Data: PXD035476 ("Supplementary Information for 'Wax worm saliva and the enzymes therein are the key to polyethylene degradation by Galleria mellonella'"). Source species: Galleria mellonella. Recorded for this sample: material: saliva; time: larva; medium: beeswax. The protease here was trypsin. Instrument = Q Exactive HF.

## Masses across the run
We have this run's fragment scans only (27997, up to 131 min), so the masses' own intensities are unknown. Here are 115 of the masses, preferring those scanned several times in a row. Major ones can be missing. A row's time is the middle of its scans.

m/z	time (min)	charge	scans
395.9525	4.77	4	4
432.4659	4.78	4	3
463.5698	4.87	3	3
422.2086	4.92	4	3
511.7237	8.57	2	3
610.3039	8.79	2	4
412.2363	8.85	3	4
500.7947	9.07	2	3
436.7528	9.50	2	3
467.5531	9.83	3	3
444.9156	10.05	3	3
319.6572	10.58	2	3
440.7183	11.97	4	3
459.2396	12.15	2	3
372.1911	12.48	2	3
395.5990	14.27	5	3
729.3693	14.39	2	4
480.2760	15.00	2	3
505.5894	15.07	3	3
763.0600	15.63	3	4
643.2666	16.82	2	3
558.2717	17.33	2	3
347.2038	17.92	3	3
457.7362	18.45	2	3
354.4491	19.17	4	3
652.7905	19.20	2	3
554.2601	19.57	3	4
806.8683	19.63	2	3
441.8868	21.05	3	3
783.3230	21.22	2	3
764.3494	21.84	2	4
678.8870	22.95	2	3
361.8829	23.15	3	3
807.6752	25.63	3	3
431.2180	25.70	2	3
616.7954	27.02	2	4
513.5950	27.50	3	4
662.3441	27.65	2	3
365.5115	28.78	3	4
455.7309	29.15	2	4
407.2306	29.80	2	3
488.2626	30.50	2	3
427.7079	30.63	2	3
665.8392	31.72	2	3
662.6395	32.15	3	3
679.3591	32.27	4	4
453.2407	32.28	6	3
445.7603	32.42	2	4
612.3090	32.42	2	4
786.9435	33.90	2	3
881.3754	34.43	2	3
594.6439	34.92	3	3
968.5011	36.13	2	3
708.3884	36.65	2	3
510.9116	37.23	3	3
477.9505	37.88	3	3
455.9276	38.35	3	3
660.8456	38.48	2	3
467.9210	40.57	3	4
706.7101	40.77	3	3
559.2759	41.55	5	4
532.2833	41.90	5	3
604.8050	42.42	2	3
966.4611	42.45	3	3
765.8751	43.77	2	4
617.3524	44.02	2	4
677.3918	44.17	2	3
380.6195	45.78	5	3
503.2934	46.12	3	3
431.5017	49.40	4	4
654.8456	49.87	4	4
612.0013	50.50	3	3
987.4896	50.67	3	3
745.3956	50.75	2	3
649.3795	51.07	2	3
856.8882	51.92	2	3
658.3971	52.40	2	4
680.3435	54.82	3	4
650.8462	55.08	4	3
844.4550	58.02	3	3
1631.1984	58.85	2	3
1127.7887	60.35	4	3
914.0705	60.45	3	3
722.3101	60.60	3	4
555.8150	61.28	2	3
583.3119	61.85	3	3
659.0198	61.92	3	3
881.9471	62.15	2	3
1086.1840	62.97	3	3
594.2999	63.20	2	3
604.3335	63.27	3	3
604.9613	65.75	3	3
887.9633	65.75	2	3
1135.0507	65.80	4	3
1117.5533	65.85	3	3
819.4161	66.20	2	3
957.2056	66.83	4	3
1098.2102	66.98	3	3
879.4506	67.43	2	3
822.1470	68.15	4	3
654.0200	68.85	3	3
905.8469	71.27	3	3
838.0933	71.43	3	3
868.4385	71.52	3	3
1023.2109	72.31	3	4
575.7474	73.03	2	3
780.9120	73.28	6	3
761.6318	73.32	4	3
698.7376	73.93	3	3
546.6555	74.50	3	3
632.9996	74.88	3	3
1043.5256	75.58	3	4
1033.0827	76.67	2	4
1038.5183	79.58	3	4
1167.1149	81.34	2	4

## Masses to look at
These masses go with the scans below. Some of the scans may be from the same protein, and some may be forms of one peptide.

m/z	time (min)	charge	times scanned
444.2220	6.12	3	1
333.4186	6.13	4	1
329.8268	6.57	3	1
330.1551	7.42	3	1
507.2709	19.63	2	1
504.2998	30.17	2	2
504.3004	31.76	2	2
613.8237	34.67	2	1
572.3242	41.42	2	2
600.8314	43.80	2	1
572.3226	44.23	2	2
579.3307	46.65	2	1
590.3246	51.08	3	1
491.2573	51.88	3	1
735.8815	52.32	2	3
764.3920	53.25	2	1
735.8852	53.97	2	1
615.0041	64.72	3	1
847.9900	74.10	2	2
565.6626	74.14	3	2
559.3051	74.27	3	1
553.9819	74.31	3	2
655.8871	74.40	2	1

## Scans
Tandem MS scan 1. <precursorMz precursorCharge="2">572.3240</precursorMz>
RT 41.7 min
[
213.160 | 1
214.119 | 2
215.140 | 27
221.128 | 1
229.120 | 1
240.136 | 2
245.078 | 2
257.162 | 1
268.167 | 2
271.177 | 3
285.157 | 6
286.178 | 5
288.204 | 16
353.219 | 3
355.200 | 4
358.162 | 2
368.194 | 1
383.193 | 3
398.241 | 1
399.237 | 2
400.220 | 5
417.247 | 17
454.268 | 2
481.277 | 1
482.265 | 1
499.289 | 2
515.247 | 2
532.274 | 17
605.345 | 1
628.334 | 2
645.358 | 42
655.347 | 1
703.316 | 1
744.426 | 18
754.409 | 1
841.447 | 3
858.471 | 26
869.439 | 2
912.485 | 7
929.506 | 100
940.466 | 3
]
Assigned peaks: 213.160 internal VI, 214.119 internal NV, 215.140 b2, 229.120 internal ID, 245.078 internal DE, 268.167 b3-H2O, 271.177 y2-NH3, 285.157 internal ANV, 286.178 b3, 288.204 y2, 358.162 internal IDE, 383.193 b4-NH3, 398.241 internal IANV, 399.237 y3-H2O, 400.220 b4, 417.247 y3, 481.277 b5-H2O, 482.265 b5-NH3, 499.289 b5, 515.247 y4-NH3, 532.274 y4, 628.334 y5-NH3, 645.358 y5, 744.426 y6, 841.447 y7-NH3, 858.471 y7, 912.485 y8-NH3, 929.506 y8
Proposed peptide: TIANVIDEIR - 99%
Protein: Apolipophorin isoform X1 (LOC113521068, A0A6J1X726)

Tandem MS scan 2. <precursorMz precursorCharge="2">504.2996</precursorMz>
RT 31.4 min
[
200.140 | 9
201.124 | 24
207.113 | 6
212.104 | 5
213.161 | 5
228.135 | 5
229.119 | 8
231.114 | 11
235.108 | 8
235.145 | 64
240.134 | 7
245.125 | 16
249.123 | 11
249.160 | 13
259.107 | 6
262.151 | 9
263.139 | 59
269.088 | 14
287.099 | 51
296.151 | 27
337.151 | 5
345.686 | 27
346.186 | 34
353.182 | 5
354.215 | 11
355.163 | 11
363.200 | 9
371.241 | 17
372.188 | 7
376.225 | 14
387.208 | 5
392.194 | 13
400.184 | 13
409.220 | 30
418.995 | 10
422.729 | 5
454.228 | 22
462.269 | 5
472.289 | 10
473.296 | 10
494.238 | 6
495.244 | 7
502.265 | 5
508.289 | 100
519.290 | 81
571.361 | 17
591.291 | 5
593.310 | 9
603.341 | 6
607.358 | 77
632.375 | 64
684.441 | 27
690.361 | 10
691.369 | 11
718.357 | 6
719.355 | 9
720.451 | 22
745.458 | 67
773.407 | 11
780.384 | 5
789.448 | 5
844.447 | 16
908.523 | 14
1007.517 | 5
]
Assigned peaks: 235.145 a2, 262.151 y2, 263.139 b2, 363.200 y3, 376.225 b3, 462.269 y4, 502.265 y5-NH3, 519.290 y5, 632.375 y6, 745.458 y7, 908.523 y8
Proposed peptide: VYLIGVTSR - 99%
Protein: Apolipophorin isoform X1 (LOC113521068, A0A6J1X726)

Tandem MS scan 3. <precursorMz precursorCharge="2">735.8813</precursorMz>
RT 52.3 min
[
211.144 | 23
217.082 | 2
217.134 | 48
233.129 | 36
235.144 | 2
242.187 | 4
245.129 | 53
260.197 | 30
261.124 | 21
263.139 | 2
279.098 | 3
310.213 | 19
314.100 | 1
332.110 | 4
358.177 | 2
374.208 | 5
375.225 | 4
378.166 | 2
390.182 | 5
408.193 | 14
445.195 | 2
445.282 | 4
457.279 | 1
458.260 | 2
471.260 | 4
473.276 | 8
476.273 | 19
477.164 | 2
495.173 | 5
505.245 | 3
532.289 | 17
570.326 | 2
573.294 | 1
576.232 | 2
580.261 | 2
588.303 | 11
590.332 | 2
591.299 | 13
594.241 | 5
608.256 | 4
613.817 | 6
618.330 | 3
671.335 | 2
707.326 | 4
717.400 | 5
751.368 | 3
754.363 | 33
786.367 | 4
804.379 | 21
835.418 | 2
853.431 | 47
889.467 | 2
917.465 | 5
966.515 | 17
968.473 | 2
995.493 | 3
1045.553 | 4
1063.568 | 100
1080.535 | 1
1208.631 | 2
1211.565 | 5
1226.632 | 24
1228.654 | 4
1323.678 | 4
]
Assigned peaks: 211.144 internal PI, 217.082 internal DT, 217.134 a2, 233.129 internal PY-CO, 235.144 internal VY-CO, 242.187 y2-H2O, 245.129 b2, 260.197 y2, 261.124 internal PY, 263.139 internal VY, 279.098 internal YD, 310.213 internal PIV, 314.100 internal DTD-H2O, 332.110 internal DTD, 358.177 internal PYP, 374.208 internal YPI, 375.225 y3, 378.166 internal VYD, 390.182 b3-H2O, 408.193 b3, 445.195 internal DTDL, 458.260 y4-H2O, 471.260 internal PYPI, 473.276 internal YPIV, 476.273 y4, 495.173 internal YDTD, 505.245 b4, 532.289 y9(2+), 570.326 internal PYPIV, 573.294 y5-H2O, 588.303 internal PIVYD, 590.332 a5, 591.299 y5, 613.817 y10(2+), 618.330 b5, 717.400 b6, 754.363 y6, 835.418 y7-H2O, 853.431 y7, 966.515 y8, 995.493 b8, 1045.553 y9-H2O, 1063.568 y9, 1208.631 y10-H2O, 1211.565 b10, 1226.632 y10, 1323.678 y11
Proposed peptide: FPYPIVYDTDLK - 99%
Protein: Apolipophorin isoform X1 (LOC113521068, A0A6J1X726)

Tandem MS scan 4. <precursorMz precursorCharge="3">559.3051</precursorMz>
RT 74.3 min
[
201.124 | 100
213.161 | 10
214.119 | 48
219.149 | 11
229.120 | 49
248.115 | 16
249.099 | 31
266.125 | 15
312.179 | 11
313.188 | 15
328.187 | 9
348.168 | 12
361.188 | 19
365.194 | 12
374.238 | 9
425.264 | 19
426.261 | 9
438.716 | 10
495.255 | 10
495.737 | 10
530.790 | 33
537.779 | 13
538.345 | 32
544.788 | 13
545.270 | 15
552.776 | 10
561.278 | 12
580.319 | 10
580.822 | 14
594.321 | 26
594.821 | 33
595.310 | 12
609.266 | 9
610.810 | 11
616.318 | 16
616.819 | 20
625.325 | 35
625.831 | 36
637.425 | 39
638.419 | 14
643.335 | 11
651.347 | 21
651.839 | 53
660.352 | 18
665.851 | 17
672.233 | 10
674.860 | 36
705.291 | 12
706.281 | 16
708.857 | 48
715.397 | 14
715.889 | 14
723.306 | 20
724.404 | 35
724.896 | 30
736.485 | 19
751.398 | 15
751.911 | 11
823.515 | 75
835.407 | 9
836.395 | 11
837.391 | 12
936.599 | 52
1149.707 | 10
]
Assigned peaks: none
Proposed peptide: none found

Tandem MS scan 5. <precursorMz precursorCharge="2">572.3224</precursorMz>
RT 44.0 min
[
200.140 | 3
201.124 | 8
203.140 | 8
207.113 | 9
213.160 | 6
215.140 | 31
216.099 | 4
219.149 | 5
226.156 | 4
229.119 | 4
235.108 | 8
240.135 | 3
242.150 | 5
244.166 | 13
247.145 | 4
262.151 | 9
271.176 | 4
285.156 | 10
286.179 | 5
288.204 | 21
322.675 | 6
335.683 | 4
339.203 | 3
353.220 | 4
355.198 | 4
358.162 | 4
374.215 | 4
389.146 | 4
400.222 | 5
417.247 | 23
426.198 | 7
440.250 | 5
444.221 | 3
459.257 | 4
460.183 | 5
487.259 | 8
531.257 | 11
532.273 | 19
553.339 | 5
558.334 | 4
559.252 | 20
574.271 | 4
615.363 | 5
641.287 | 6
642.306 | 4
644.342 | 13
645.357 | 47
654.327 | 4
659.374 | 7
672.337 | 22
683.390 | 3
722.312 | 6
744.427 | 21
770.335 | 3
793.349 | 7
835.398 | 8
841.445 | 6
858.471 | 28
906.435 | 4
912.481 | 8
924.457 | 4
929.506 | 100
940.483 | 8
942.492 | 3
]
Same precursor as scan 1, but 2 min later. The peaks in common include scan 1's b4, y2, y3, y4, y5, y6, y7 and y8.
Assigned peaks: 201.124 internal ID-CO, 213.160 internal VI, 215.140 b2, 229.119 internal ID, 271.176 y2-NH3, 285.156 internal ANV, 286.179 b3, 288.204 y2, 358.162 internal IDE, 400.222 b4, 417.247 y3, 532.273 y4, 645.357 y5, 744.427 y6, 841.445 y7-NH3, 858.471 y7, 912.481 y8-NH3, 929.506 y8
Proposed peptide: TIANVIDEIR - 99%
Protein: Apolipophorin isoform X1 (LOC113521068, A0A6J1X726)
Likely interfering peptide: TPIQIVGDDLTVTNPK, 3+, precursor 570.98. Ions: 244.166 y2, 440.250 b4, 459.257 y4, 553.339 b5, 659.374 y6

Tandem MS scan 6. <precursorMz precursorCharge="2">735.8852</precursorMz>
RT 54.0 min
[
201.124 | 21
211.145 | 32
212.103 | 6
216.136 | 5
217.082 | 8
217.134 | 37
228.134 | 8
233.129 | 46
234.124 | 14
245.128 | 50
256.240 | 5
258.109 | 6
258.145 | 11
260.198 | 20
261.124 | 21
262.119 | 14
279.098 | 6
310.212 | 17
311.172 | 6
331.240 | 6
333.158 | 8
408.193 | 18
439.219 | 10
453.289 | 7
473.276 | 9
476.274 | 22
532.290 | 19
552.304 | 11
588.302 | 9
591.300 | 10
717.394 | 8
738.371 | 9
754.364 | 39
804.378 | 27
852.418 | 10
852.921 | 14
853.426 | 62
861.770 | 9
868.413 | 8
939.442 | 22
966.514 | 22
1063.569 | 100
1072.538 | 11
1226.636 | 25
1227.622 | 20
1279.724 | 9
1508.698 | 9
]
The same precursor as scan 3, but 2 min later. Shared peaks include scan 3's y4, y5, y6, y7, y8, y9, y9(2+) and y10.
Assigned peaks: 211.145 internal PI, 217.082 internal DT, 217.134 a2, 233.129 internal PY-CO, 245.128 b2, 260.198 y2, 261.124 internal PY, 279.098 internal YD, 310.212 internal PIV, 408.193 b3, 473.276 internal YPIV, 476.274 y4, 532.290 y9(2+), 588.302 internal PIVYD, 591.300 y5, 717.394 b6, 754.364 y6, 853.426 y7, 966.514 y8, 1063.569 y9, 1226.636 y10
Proposed peptide: FPYPIVYDTDLK - 99%
Protein: Apolipophorin isoform X1 (LOC113521068, A0A6J1X726)

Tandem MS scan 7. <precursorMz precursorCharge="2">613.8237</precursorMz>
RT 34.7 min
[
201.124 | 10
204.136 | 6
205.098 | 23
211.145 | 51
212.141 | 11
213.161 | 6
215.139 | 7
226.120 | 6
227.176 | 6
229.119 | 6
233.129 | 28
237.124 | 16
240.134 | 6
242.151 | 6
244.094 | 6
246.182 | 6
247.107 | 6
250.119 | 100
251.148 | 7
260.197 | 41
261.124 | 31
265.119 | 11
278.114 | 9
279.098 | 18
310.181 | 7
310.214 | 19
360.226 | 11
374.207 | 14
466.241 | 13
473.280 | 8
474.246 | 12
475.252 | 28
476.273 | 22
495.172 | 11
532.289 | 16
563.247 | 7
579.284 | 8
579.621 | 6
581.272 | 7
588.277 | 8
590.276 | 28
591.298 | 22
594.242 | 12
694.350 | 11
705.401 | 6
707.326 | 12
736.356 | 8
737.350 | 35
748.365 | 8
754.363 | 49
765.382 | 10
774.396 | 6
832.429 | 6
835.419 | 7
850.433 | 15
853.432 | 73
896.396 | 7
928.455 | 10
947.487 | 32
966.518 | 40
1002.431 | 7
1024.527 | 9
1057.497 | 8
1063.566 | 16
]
Against scan 3, the neutral mass is about 244.12 Da lighter. Recurring here: that scan's y2, y4, y5, y6, y7, y8, y9 and y9(2+). Moved by the same mass: that scan's b4 to 261.124 (b2 here), b5 to 374.207 (b3 here), b6 to 473.280 (b4 here).
Assigned peaks: 233.129 a2, 260.197 y2, 261.124 b2, 310.214 internal PIV, 374.207 b3, 473.280 b4, 475.252 y8-NH3(2+), 476.273 y4, 495.172 internal YDTD, 532.289 y9(2+), 591.298 y5, 736.356 y6-H2O, 754.363 y6, 835.419 y7-H2O, 853.432 y7, 966.518 y8, 1063.566 y9
Proposed peptide: YPIVYDTDLK - 99%
Protein: Apolipophorin isoform X1 (LOC113521068, A0A6J1X726)

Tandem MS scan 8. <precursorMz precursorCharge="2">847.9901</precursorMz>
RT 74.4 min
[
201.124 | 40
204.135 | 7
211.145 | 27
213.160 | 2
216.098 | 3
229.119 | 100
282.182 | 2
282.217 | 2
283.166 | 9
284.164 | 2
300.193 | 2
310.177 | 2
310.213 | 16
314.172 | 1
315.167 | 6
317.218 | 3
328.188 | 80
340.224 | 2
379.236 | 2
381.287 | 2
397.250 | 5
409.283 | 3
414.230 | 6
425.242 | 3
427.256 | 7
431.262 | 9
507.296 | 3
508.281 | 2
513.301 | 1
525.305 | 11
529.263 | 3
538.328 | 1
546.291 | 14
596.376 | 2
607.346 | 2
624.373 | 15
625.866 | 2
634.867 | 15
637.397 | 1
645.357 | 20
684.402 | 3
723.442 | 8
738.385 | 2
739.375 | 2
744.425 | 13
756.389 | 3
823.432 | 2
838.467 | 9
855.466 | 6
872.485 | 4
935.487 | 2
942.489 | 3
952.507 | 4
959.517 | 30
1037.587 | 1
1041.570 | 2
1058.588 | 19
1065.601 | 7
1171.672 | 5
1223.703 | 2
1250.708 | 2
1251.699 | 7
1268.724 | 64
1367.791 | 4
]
Assigned peaks: none
Proposed peptide: not identified

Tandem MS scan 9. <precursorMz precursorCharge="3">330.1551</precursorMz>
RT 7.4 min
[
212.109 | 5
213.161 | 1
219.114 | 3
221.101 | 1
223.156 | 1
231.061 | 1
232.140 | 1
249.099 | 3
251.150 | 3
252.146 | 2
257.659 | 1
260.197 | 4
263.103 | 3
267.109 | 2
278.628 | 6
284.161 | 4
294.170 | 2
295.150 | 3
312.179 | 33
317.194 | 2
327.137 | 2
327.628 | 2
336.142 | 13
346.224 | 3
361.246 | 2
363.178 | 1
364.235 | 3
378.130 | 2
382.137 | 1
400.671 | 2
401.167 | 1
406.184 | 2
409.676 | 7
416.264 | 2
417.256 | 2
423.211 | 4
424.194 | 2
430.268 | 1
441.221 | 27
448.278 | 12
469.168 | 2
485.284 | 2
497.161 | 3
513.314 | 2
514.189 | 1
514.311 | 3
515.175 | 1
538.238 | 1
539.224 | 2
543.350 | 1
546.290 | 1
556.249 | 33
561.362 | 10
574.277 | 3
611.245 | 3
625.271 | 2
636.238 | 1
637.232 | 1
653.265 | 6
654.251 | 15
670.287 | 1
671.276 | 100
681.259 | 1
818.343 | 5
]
Assigned peaks: 212.109 y3-H2O(2+), 219.114 internal AF, 231.061 internal N[+0.9840]D, 249.099 internal EH-H2O, 263.103 internal FN[+0.9840], 267.109 internal EH, 278.628 y4(2+), 294.170 y2-H2O, 295.150 y2-NH3, 312.179 y2, 327.137 y5-H2O(2+), 327.628 y5-NH3(2+), 336.142 y5(2+), 378.130 internal FN[+0.9840]D, 382.137 internal DEH, 400.671 y6-H2O(2+), 401.167 y6-NH3(2+), 409.676 y6(2+), 423.211 y3-H2O, 424.194 y3-NH3, 441.221 y3, 497.161 internal N[+0.9840]DEH, 538.238 y4-H2O, 539.224 y4-NH3, 556.249 y4, 653.265 y5-H2O, 654.251 y5-NH3, 671.276 y5, 818.343 y6
Proposed peptide: VAFN[+0.9840]DEHR - 99%
Protein: Apolipophorin isoform X1 (LOC113521068, A0A6J1X726)

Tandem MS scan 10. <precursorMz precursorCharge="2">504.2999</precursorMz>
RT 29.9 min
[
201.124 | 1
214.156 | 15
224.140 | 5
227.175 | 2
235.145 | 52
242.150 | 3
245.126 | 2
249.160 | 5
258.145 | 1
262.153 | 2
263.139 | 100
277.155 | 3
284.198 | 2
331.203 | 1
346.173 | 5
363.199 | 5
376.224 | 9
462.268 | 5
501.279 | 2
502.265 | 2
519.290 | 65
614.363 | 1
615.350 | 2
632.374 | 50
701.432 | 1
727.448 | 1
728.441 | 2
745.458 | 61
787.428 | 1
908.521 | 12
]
Same precursor as scan 2, but 2 min earlier. Shared peaks include scan 2's b3, y2, y3, y4, y5, y6, y7 and y8.
Assigned peaks: 201.124 internal VT, 227.175 internal LI, 235.145 a2, 245.126 b2-H2O, 249.160 internal YL-CO, 258.145 internal GVT, 262.153 y2, 263.139 b2, 277.155 internal YL, 284.198 internal LIG, 346.173 y3-NH3, 363.199 y3, 376.224 b3, 462.268 y4, 501.279 y5-H2O, 502.265 y5-NH3, 519.290 y5, 614.363 y6-H2O, 615.350 y6-NH3, 632.374 y6, 727.448 y7-H2O, 728.441 b7-H2O, 745.458 y7, 908.521 y8
Proposed peptide: VYLIGVTSR - 99%
Protein: Apolipophorin isoform X1 (LOC113521068, A0A6J1X726)

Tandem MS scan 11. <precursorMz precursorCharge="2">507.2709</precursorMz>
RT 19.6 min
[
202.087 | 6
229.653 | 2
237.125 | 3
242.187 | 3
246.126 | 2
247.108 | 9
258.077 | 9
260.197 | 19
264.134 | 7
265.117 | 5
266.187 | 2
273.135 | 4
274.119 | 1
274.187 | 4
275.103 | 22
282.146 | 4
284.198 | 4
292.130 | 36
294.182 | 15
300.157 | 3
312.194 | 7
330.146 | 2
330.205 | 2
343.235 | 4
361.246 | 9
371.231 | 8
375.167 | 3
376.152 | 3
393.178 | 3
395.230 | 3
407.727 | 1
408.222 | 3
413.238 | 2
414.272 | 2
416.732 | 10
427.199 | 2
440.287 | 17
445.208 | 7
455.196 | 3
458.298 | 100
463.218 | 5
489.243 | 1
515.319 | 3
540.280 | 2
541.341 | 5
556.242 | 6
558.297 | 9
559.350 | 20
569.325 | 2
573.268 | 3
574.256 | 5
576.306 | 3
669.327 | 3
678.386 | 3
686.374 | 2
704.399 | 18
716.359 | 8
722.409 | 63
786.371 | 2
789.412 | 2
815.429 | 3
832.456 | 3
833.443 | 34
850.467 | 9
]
Assigned peaks: 229.653 y4(2+), 237.125 internal YT-CO, 242.187 y2-H2O, 247.108 internal YT-H2O, 260.197 y2, 264.134 a2, 265.117 internal YT, 274.119 b2-H2O, 275.103 b2-NH3, 282.146 internal TPT-H2O, 292.130 b2, 294.182 internal PTI-H2O, 300.157 internal TPT, 312.194 internal PTI, 343.235 y3-H2O, 361.246 y3, 375.167 internal QYT-H2O, 393.178 internal QYT, 413.238 internal TPTI, 416.732 y7-H2O(2+), 427.199 a3, 440.287 y4-H2O, 455.196 b3, 458.298 y4, 463.218 internal YTPT, 541.341 y5-H2O, 556.242 b4, 559.350 y5, 704.399 y6-H2O, 722.409 y6, 832.456 y7-H2O, 833.443 y7-NH3, 850.467 y7
Proposed peptide: YQYTPTIK - 99%
Protein: Apolipophorin isoform X1 (LOC113521068, A0A6J1X726)

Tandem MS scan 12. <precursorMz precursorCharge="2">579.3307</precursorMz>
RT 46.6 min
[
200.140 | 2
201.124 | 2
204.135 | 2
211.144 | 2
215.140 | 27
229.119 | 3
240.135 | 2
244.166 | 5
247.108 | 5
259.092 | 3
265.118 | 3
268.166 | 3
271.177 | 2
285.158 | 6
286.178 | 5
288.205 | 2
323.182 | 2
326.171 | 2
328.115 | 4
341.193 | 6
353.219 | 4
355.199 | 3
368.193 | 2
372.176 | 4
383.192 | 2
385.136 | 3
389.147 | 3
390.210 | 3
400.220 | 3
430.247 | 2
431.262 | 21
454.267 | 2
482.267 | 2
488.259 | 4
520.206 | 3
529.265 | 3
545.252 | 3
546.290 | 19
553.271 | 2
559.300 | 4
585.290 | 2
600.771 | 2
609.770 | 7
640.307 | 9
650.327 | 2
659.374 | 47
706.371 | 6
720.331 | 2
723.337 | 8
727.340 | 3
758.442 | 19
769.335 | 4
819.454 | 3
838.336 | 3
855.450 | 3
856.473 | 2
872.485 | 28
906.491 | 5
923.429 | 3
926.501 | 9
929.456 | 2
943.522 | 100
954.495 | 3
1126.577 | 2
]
Compared with scan 1, the neutral mass is about 14.01 Da heavier. Shared peaks include that scan's b2, b3, b4 and y2. Moved by the same mass: scan 1's y3 to 431.262, y4 to 546.290, y5 to 659.374, y6 to 758.442, y7 to 872.485.
Assigned peaks: 201.124 internal ID-CO, 215.140 b2, 229.119 internal ID, 259.092 internal DE[+14.0157], 268.166 b3-H2O, 271.177 y2-NH3, 285.158 internal ANV, 286.178 b3, 288.205 y2, 372.176 internal IDE[+14.0157], 383.192 b4-NH3, 400.220 b4, 431.262 y3, 529.265 y4-NH3, 546.290 y4, 659.374 y5, 758.442 y6, 872.485 y7, 926.501 y8-NH3, 943.522 y8
Proposed peptide: TIANVIDE[+14.0157]IR - 90%
Protein: Apolipophorin isoform X1 (LOC113521068, A0A6J1X726)

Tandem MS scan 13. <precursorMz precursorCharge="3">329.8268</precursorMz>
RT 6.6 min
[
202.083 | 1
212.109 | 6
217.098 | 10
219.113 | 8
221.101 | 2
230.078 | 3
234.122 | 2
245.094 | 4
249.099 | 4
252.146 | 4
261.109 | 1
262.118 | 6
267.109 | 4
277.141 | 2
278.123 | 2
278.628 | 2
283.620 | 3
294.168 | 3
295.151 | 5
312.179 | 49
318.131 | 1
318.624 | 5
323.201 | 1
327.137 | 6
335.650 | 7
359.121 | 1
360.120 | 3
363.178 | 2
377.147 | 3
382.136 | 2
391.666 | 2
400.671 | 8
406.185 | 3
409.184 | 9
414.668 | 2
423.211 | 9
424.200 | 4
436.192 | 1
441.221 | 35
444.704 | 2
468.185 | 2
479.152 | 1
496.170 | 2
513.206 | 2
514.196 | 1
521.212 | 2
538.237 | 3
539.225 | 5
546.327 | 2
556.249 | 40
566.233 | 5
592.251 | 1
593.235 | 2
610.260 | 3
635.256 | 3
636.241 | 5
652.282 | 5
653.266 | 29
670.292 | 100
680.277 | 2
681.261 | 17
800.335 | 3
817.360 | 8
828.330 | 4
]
Against scan 9, the neutral mass is about 0.98 Da lighter. The peaks in common include that scan's y2, y3, y4 and y4(2+). Moved by the same mass, divided by the ion's charge: that scan's y5 to 670.292, y5(2+) to 335.650, y6 to 817.360, y6(2+) to 409.184.
Assigned peaks: 202.083 internal ND-CO, 212.109 y3-H2O(2+), 219.113 internal AF, 230.078 internal ND, 249.099 internal EH-H2O, 262.118 internal FN, 267.109 internal EH, 278.628 y4(2+), 294.168 y2-H2O, 295.151 y2-NH3, 312.179 y2, 327.137 y5-NH3(2+), 335.650 y5(2+), 359.121 internal NDE, 377.147 internal FND, 382.136 internal DEH, 400.671 y6-NH3(2+), 409.184 y6(2+), 423.211 y3-H2O, 436.192 y7-NH3(2+), 441.221 y3, 444.704 y7(2+), 538.237 y4-H2O, 539.225 y4-NH3, 556.249 y4, 652.282 y5-H2O, 653.266 y5-NH3, 670.292 y5, 800.335 y6-NH3, 817.360 y6
Proposed peptide: VAFNDEHR - 99%
Protein: Apolipophorin isoform X1 (LOC113521068, A0A6J1X726)

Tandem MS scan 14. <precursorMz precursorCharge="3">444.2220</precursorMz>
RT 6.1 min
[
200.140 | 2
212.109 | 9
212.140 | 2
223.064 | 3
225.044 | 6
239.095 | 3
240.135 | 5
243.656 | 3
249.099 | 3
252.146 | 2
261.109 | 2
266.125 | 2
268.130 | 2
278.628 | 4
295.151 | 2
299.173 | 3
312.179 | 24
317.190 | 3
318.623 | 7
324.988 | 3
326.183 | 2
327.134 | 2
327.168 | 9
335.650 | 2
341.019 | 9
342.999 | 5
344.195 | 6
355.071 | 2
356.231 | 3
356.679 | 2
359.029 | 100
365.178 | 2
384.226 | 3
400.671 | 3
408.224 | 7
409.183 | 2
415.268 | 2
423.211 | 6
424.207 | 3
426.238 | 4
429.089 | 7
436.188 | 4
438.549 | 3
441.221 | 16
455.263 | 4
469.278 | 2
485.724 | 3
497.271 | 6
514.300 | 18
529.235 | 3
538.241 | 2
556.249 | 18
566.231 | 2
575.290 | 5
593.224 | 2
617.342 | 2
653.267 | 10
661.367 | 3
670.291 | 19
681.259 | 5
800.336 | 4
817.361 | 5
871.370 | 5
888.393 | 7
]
Compared with scan 13, the neutral mass is about 343.19 Da heavier. The peaks in common include that scan's y2, y3, y4, y4(2+), y5, y5(2+), y6 and y6(2+).
Assigned peaks: 200.140 internal AK, 212.109 y3-H2O(2+), 278.628 y4(2+), 295.151 y2-NH3, 312.179 y2, 326.183 b3-H2O, 327.134 y5-NH3(2+), 327.168 b3-NH3, 335.650 y5(2+), 344.195 b3, 400.671 y6-NH3(2+), 409.183 y6(2+), 423.211 y3-H2O, 426.238 b4-NH3, 436.188 y7-NH3(2+), 438.549 p-NH3(3+), 441.221 y3, 485.724 y8-NH3(2+), 497.271 b5-NH3, 514.300 b5, 538.241 y4-H2O, 556.249 y4, 653.267 y5-NH3, 661.367 b6, 670.291 y5, 800.336 y6-NH3, 817.361 y6, 871.370 y7-NH3, 888.393 y7
Proposed peptide: [+57.0215]-SAKVAFNDEHR - 65% or SAK[+57.0215]VAFNDEHR - 10%
The site of the modification is ambiguous.
Protein: Apolipophorin isoform X1 (LOC113521068, A0A6J1X726), if the peptide is right

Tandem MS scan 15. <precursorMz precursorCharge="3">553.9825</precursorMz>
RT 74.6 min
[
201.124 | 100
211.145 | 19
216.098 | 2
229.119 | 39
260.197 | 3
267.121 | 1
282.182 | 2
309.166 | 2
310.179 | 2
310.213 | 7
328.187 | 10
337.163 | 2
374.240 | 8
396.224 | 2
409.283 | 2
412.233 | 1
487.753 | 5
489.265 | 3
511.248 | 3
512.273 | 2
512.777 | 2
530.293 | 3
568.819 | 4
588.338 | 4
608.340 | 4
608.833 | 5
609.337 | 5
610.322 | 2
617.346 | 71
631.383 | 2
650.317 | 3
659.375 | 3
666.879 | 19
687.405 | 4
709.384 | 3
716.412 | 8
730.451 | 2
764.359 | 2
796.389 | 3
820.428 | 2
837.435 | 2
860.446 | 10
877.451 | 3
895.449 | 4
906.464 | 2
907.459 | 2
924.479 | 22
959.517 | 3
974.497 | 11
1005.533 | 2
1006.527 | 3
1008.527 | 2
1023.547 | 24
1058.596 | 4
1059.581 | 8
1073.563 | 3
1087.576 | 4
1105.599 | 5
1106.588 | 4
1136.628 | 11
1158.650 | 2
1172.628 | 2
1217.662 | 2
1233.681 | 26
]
Assigned peaks: 201.124 a2, 211.145 internal PL, 216.098 internal SQ, 229.119 b2, 260.197 y2, 310.179 b3-H2O, 310.213 internal VPL, 328.187 b3, 374.240 y3, 409.283 internal LVVP, 511.248 y4, 512.273 y9(2+), 568.819 y10(2+), 608.340 y11-H2O(2+), 608.833 y11-NH3(2+), 609.337 y11-NH3(2+) M+1, 610.322 y5, 617.346 y11(2+), 666.879 y12(2+), 709.384 y6, 716.412 y13(2+), 906.464 y8-H2O, 907.459 y8-NH3, 924.479 y8, 1005.533 y9-H2O, 1006.527 y9-NH3, 1023.547 y9, 1136.628 y10, 1233.681 y11
Proposed peptide: DLVVPLVSQVVDNLK and a sodium ion in place of a proton (+21.982 Da), position not fixed by the fragments - 90%
Protein: Apolipophorin isoform X1 (LOC113521068, A0A6J1X726)

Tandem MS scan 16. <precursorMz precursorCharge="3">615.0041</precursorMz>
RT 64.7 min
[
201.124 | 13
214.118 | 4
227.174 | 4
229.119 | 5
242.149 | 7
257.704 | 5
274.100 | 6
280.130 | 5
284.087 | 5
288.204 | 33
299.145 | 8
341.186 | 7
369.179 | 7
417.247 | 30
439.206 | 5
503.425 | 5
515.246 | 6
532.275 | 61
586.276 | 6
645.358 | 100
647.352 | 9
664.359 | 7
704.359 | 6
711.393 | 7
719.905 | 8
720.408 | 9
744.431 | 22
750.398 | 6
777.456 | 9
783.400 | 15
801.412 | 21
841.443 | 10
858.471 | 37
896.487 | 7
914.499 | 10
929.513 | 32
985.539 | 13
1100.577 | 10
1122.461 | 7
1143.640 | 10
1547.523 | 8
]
Against scan 1, this peptide measures about 699.36 Da heavier. Recurring here: scan 1's y2, y3, y4, y5, y6, y7 and y8. Moved by the same mass: scan 1's b2 to 914.499 (b8 here), b3 to 985.539 (b9 here).
Assigned peaks: 201.124 internal SI, 214.118 internal NV, 229.119 internal ID, 242.149 internal IQ, 274.100 b3, 288.204 y2, 369.179 b4-H2O, 417.247 y3, 515.246 b5, 532.275 y4, 645.358 y5, 719.905 y12-H2O(2+), 720.408 y12-H2O(2+) M+1, 744.431 y6, 783.400 b7-H2O, 801.412 b7, 841.443 y7-NH3, 858.471 y7, 896.487 b8-H2O, 914.499 b8, 929.513 y8, 985.539 b9, 1143.640 y10
Proposed peptide: ADSIQK[+57.0215]TIANVIDEIR - 70%
Protein: Apolipophorin isoform X1 (LOC113521068, A0A6J1X726), if the peptide is right

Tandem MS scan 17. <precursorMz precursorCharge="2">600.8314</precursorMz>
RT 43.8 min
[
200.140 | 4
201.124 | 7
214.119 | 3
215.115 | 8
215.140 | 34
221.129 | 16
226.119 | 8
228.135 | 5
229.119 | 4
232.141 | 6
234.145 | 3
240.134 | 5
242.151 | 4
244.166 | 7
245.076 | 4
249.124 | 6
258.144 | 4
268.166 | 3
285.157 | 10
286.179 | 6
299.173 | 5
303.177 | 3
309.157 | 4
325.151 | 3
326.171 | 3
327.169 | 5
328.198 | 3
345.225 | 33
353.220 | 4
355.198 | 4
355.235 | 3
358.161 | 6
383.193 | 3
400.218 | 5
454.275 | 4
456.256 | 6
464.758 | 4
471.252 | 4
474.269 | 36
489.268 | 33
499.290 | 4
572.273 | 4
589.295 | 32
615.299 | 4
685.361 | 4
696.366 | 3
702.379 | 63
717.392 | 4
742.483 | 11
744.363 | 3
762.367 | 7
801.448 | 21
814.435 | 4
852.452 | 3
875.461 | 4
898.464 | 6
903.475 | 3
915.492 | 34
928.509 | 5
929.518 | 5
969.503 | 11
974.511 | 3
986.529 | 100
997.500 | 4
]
Assigned peaks: none
Proposed peptide: unknown

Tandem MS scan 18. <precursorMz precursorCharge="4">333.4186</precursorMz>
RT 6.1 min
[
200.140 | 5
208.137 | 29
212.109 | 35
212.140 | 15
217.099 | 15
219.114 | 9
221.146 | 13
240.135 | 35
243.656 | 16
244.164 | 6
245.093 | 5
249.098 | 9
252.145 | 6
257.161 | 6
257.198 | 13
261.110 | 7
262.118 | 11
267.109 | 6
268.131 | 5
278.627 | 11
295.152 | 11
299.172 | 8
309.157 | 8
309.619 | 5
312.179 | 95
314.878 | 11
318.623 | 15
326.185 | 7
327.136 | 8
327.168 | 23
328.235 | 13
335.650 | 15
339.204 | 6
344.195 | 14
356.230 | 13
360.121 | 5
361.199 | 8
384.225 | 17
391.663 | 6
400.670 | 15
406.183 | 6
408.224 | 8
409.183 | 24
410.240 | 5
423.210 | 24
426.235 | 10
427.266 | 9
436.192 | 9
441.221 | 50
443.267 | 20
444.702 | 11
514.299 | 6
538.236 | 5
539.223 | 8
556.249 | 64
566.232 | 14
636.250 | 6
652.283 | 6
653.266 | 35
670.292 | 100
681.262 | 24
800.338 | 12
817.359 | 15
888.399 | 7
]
Assigned peaks: 200.140 internal AK, 212.109 y3-H2O(2+), 219.114 internal AF, 249.098 internal EH-H2O, 262.118 internal FN, 267.109 internal EH, 278.627 y4(2+), 295.152 y2-NH3, 312.179 y2, 326.185 b3-H2O, 327.136 y5-NH3(2+), 327.168 b3-NH3, 335.650 y5(2+), 344.195 b3, 400.670 y6-NH3(2+), 409.183 y6(2+), 423.210 y3-H2O, 426.235 b4-NH3, 436.192 y7-NH3(2+), 441.221 y3, 443.267 b4, 444.702 y7(2+), 514.299 b5, 538.236 y4-H2O, 539.223 y4-NH3, 556.249 y4, 652.283 y5-H2O, 653.266 y5-NH3, 670.292 y5, 800.338 y6-NH3, 817.359 y6, 888.399 y7
Proposed peptide: [+57.0215]-SAKVAFNDEHR - 40% or SAK[+57.0215]VAFNDEHR - 30%
The site of the modification is ambiguous.
Protein: Apolipophorin isoform X1 (LOC113521068, A0A6J1X726), if the peptide is right

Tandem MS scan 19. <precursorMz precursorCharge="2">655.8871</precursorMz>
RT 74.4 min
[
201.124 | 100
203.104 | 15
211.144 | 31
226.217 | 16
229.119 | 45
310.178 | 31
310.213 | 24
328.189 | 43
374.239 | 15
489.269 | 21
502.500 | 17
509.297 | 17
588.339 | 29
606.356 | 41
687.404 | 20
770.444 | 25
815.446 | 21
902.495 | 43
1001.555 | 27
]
Assigned peaks: 211.144 internal PL, 310.213 b3, 374.239 y3, 489.269 y4, 588.339 y5, 606.356 y11(2+), 687.404 y6, 902.495 y8, 1001.555 y9
Proposed peptide: VPLVSQVVDNLK - 99%
Protein: Apolipophorin isoform X1 (LOC113521068, A0A6J1X726)

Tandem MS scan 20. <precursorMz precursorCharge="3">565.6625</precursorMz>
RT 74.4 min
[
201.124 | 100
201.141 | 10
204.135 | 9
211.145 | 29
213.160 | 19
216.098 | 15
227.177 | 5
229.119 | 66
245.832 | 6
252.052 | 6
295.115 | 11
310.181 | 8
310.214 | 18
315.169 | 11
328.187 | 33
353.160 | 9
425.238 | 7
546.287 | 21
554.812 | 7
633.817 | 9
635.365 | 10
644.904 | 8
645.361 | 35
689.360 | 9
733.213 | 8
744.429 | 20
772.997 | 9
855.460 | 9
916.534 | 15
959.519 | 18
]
Assigned peaks: 201.124 a2, 211.145 internal PL, 213.160 internal LV, 216.098 internal SQ, 229.119 b2, 310.181 b3-H2O, 310.214 internal VPL, 315.169 internal VSQ, 328.187 b3, 546.287 y4, 645.361 y5, 744.429 y6, 855.460 y7-NH3, 959.519 y8
Proposed peptide: DLVVPLVSQVVD[+57.0215]NLK - 20% or DLVVPLVSQVVDNLK[+57.0215] - 15%
The site of the modification is ambiguous.
Protein: Apolipophorin isoform X1 (LOC113521068, A0A6J1X726), if the peptide is right

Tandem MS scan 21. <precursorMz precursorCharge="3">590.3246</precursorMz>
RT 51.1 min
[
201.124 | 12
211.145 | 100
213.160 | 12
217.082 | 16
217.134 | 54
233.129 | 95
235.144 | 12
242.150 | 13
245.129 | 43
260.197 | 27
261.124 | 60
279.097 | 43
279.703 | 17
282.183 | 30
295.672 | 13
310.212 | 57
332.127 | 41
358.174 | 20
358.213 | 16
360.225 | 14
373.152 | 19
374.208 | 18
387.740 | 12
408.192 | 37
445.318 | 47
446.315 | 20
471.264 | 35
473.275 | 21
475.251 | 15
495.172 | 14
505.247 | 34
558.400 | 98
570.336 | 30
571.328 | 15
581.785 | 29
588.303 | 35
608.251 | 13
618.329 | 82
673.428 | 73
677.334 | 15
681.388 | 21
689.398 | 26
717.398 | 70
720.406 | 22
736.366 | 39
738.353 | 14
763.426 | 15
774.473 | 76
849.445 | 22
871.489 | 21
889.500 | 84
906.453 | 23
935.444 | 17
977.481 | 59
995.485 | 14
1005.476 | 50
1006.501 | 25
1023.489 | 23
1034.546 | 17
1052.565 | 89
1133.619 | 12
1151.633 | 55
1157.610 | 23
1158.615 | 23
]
Against scan 6, the neutral mass is about 298.20 Da heavier. Recurring here: scan 6's b2, b3, b6 and y2. Moved by the same mass, divided by the ion's charge: scan 6's y4 to 774.473 (y6 here), y5 to 889.500 (y7 here), y6 to 1052.565 (y8 here), y7 to 1151.633 (y9 here), y9(2+) to 681.388 (y11(2+) here).
Assigned peaks: 211.145 internal PI, 213.160 internal IV, 217.082 internal DT, 217.134 a2, 233.129 internal PY-CO, 245.129 b2, 260.197 y2, 261.124 internal PY, 279.097 internal YD, 279.703 y4(2+), 310.212 internal PIV, 358.174 internal PYP, 374.208 internal YPI, 387.740 y6(2+), 408.192 b3, 445.318 y3, 471.264 internal PYPI, 473.275 internal YPIV, 495.172 internal YDTD, 505.247 b4, 558.400 y4, 588.303 internal PIVYD, 618.329 b5, 673.428 y5, 681.388 y11(2+), 689.398 a6, 717.398 b6, 774.473 y6, 871.489 y7-H2O, 889.500 y7, 977.481 b8-H2O, 995.485 b8, 1034.546 y8-H2O, 1052.565 y8, 1133.619 y9-H2O, 1151.633 y9
Proposed peptide: FPYPIVYDTDLK[+57.0215]LK - 85%
Protein: Apolipophorin isoform X1 (LOC113521068, A0A6J1X726)

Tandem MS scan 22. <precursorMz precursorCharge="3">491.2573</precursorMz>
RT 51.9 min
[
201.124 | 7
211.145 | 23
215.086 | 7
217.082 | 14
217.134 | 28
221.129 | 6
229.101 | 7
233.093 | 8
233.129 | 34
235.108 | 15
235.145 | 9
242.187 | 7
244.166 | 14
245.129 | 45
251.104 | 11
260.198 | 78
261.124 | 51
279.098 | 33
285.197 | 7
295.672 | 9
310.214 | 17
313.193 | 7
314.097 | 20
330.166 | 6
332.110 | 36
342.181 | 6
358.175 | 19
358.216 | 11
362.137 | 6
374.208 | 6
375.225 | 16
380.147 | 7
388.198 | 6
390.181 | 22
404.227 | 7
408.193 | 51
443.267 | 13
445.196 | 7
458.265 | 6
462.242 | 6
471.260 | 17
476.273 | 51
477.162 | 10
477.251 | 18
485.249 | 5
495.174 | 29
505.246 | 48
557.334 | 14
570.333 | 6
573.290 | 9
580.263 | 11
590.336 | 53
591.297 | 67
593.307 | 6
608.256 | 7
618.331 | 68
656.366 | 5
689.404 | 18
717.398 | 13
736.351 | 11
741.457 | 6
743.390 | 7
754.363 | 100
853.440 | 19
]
Assigned peaks: 211.145 internal PI, 217.082 internal DT, 217.134 a2, 233.129 internal PY-CO, 242.187 y2-H2O, 245.129 b2, 251.104 internal YD-CO, 260.198 y2, 261.124 internal PY, 279.098 internal YD, 310.214 internal PIV, 314.097 internal DTD-H2O, 330.166 internal TDL, 332.110 internal DTD, 358.175 internal PYP, 362.137 internal YDT-H2O, 374.208 internal YPI, 375.225 y3, 380.147 internal YDT, 390.181 b3-H2O, 408.193 b3, 445.196 internal DTDL, 458.265 y4-H2O, 471.260 internal PYPI, 476.273 y4, 477.251 a4, 485.249 p-NH3(3+), 495.174 internal YDTD, 505.246 b4, 570.333 internal PYPIV, 573.290 y5-H2O, 590.336 a5, 591.297 y5, 618.331 b5, 689.404 a6, 717.398 b6, 736.351 y6-H2O, 754.363 y6, 853.440 y7
Proposed peptide: FPYPIVYDTDLK as its M+1 isotope - 99%
Protein: Apolipophorin isoform X1 (LOC113521068, A0A6J1X726)

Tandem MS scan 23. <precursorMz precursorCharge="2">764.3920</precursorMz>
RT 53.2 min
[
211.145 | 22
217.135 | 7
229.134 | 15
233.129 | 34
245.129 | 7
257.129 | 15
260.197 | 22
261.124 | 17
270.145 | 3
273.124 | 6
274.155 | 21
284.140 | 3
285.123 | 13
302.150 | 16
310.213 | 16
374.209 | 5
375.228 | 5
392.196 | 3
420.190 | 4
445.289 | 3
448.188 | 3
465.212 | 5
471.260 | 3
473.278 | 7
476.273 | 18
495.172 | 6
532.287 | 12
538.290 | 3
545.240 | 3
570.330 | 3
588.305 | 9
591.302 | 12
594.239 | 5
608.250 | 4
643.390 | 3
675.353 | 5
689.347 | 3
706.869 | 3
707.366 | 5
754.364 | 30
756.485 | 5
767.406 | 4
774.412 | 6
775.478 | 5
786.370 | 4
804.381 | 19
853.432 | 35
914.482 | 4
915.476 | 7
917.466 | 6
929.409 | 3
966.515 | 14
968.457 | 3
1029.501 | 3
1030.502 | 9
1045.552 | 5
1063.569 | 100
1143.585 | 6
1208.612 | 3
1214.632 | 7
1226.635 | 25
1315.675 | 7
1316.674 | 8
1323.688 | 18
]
Compared with scan 6, the neutral mass is about 57.01 Da heavier. Recurring here: that scan's y4, y5, y6, y7, y8, y9, y9(2+) and y10. Moved by the same mass: that scan's b2 to 302.150, b3 to 465.212, b6 to 774.412.
Assigned peaks: 211.145 internal PI, 233.129 internal PY-CO, 260.197 y2, 261.124 internal PY, 274.155 a2, 284.140 b2-H2O, 302.150 b2, 310.213 internal PIV, 374.209 internal YPI, 375.228 y3, 465.212 b3, 471.260 internal PYPI, 473.278 internal YPIV, 476.273 y4, 495.172 internal YDTD, 532.287 y9(2+), 570.330 internal PYPIV, 588.305 internal PIVYD, 591.302 y5, 675.353 b5, 754.364 y6, 774.412 b6, 853.432 y7, 966.515 y8, 1045.552 y9-H2O, 1063.569 y9, 1208.612 y10-H2O, 1226.635 y10, 1323.688 y11
Proposed peptide: [+57.0215]-FPYPIVYDTDLK - 80%
Protein: Apolipophorin isoform X1 (LOC113521068, A0A6J1X726), if the peptide is right

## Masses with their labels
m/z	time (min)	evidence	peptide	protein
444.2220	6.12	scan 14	[+57.0215]-SAKVAFNDEHR (uncertain)	Apolipophorin isoform X1 (A0A6J1X726), if the peptide is right
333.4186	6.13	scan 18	[+57.0215]-SAKVAFNDEHR (only a guess)	Apolipophorin isoform X1 (A0A6J1X726), if the peptide is right
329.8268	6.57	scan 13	VAFNDEHR	Apolipophorin isoform X1 (A0A6J1X726)
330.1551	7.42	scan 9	VAFN[+0.9840]DEHR	Apolipophorin isoform X1 (A0A6J1X726)
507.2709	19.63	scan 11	YQYTPTIK	Apolipophorin isoform X1 (A0A6J1X726)
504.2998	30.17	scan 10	VYLIGVTSR	Apolipophorin isoform X1 (A0A6J1X726)
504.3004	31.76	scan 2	VYLIGVTSR	Apolipophorin isoform X1 (A0A6J1X726)
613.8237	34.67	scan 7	YPIVYDTDLK	Apolipophorin isoform X1 (A0A6J1X726)
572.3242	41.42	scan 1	TIANVIDEIR	Apolipophorin isoform X1 (A0A6J1X726)
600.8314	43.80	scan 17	unknown	-
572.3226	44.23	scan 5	TIANVIDEIR	Apolipophorin isoform X1 (A0A6J1X726)
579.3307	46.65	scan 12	TIANVIDE[+14.0157]IR	Apolipophorin isoform X1 (A0A6J1X726)
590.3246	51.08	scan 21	FPYPIVYDTDLK[+57.0215]LK	Apolipophorin isoform X1 (A0A6J1X726)
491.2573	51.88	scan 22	FPYPIVYDTDLK as its M+1 isotope	Apolipophorin isoform X1 (A0A6J1X726)
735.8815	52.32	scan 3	FPYPIVYDTDLK	Apolipophorin isoform X1 (A0A6J1X726)
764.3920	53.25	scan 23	[+57.0215]-FPYPIVYDTDLK (uncertain)	Apolipophorin isoform X1 (A0A6J1X726), if the peptide is right
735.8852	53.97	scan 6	FPYPIVYDTDLK	Apolipophorin isoform X1 (A0A6J1X726)
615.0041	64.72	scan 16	ADSIQK[+57.0215]TIANVIDEIR (uncertain)	Apolipophorin isoform X1 (A0A6J1X726), if the peptide is right
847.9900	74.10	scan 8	unknown	-
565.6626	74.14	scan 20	DLVVPLVSQVVD[+57.0215]NLK (only a guess)	Apolipophorin isoform X1 (A0A6J1X726), if the peptide is right
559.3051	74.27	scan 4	unknown	-
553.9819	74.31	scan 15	DLVVPLVSQVVDNLK with a sodium ion in place of a proton (+21.982 Da); the site is not settled	Apolipophorin isoform X1 (A0A6J1X726)
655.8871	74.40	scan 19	VPLVSQVVDNLK	Apolipophorin isoform X1 (A0A6J1X726)

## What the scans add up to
- Scans 1, 2, 3, 5, 6, 7, 9, 10, 11, 12, 13, 15, 19, 21 and 22: 9 peptides of Apolipophorin isoform X1 (LOC113521068, A0A6J1X726). These scans cover residues 3032-3046, 3055-3077, 3081-3096 and 3108-3117 of its 3305 residues. Scans 14, 16, 18, 20 and 23 may belong here too.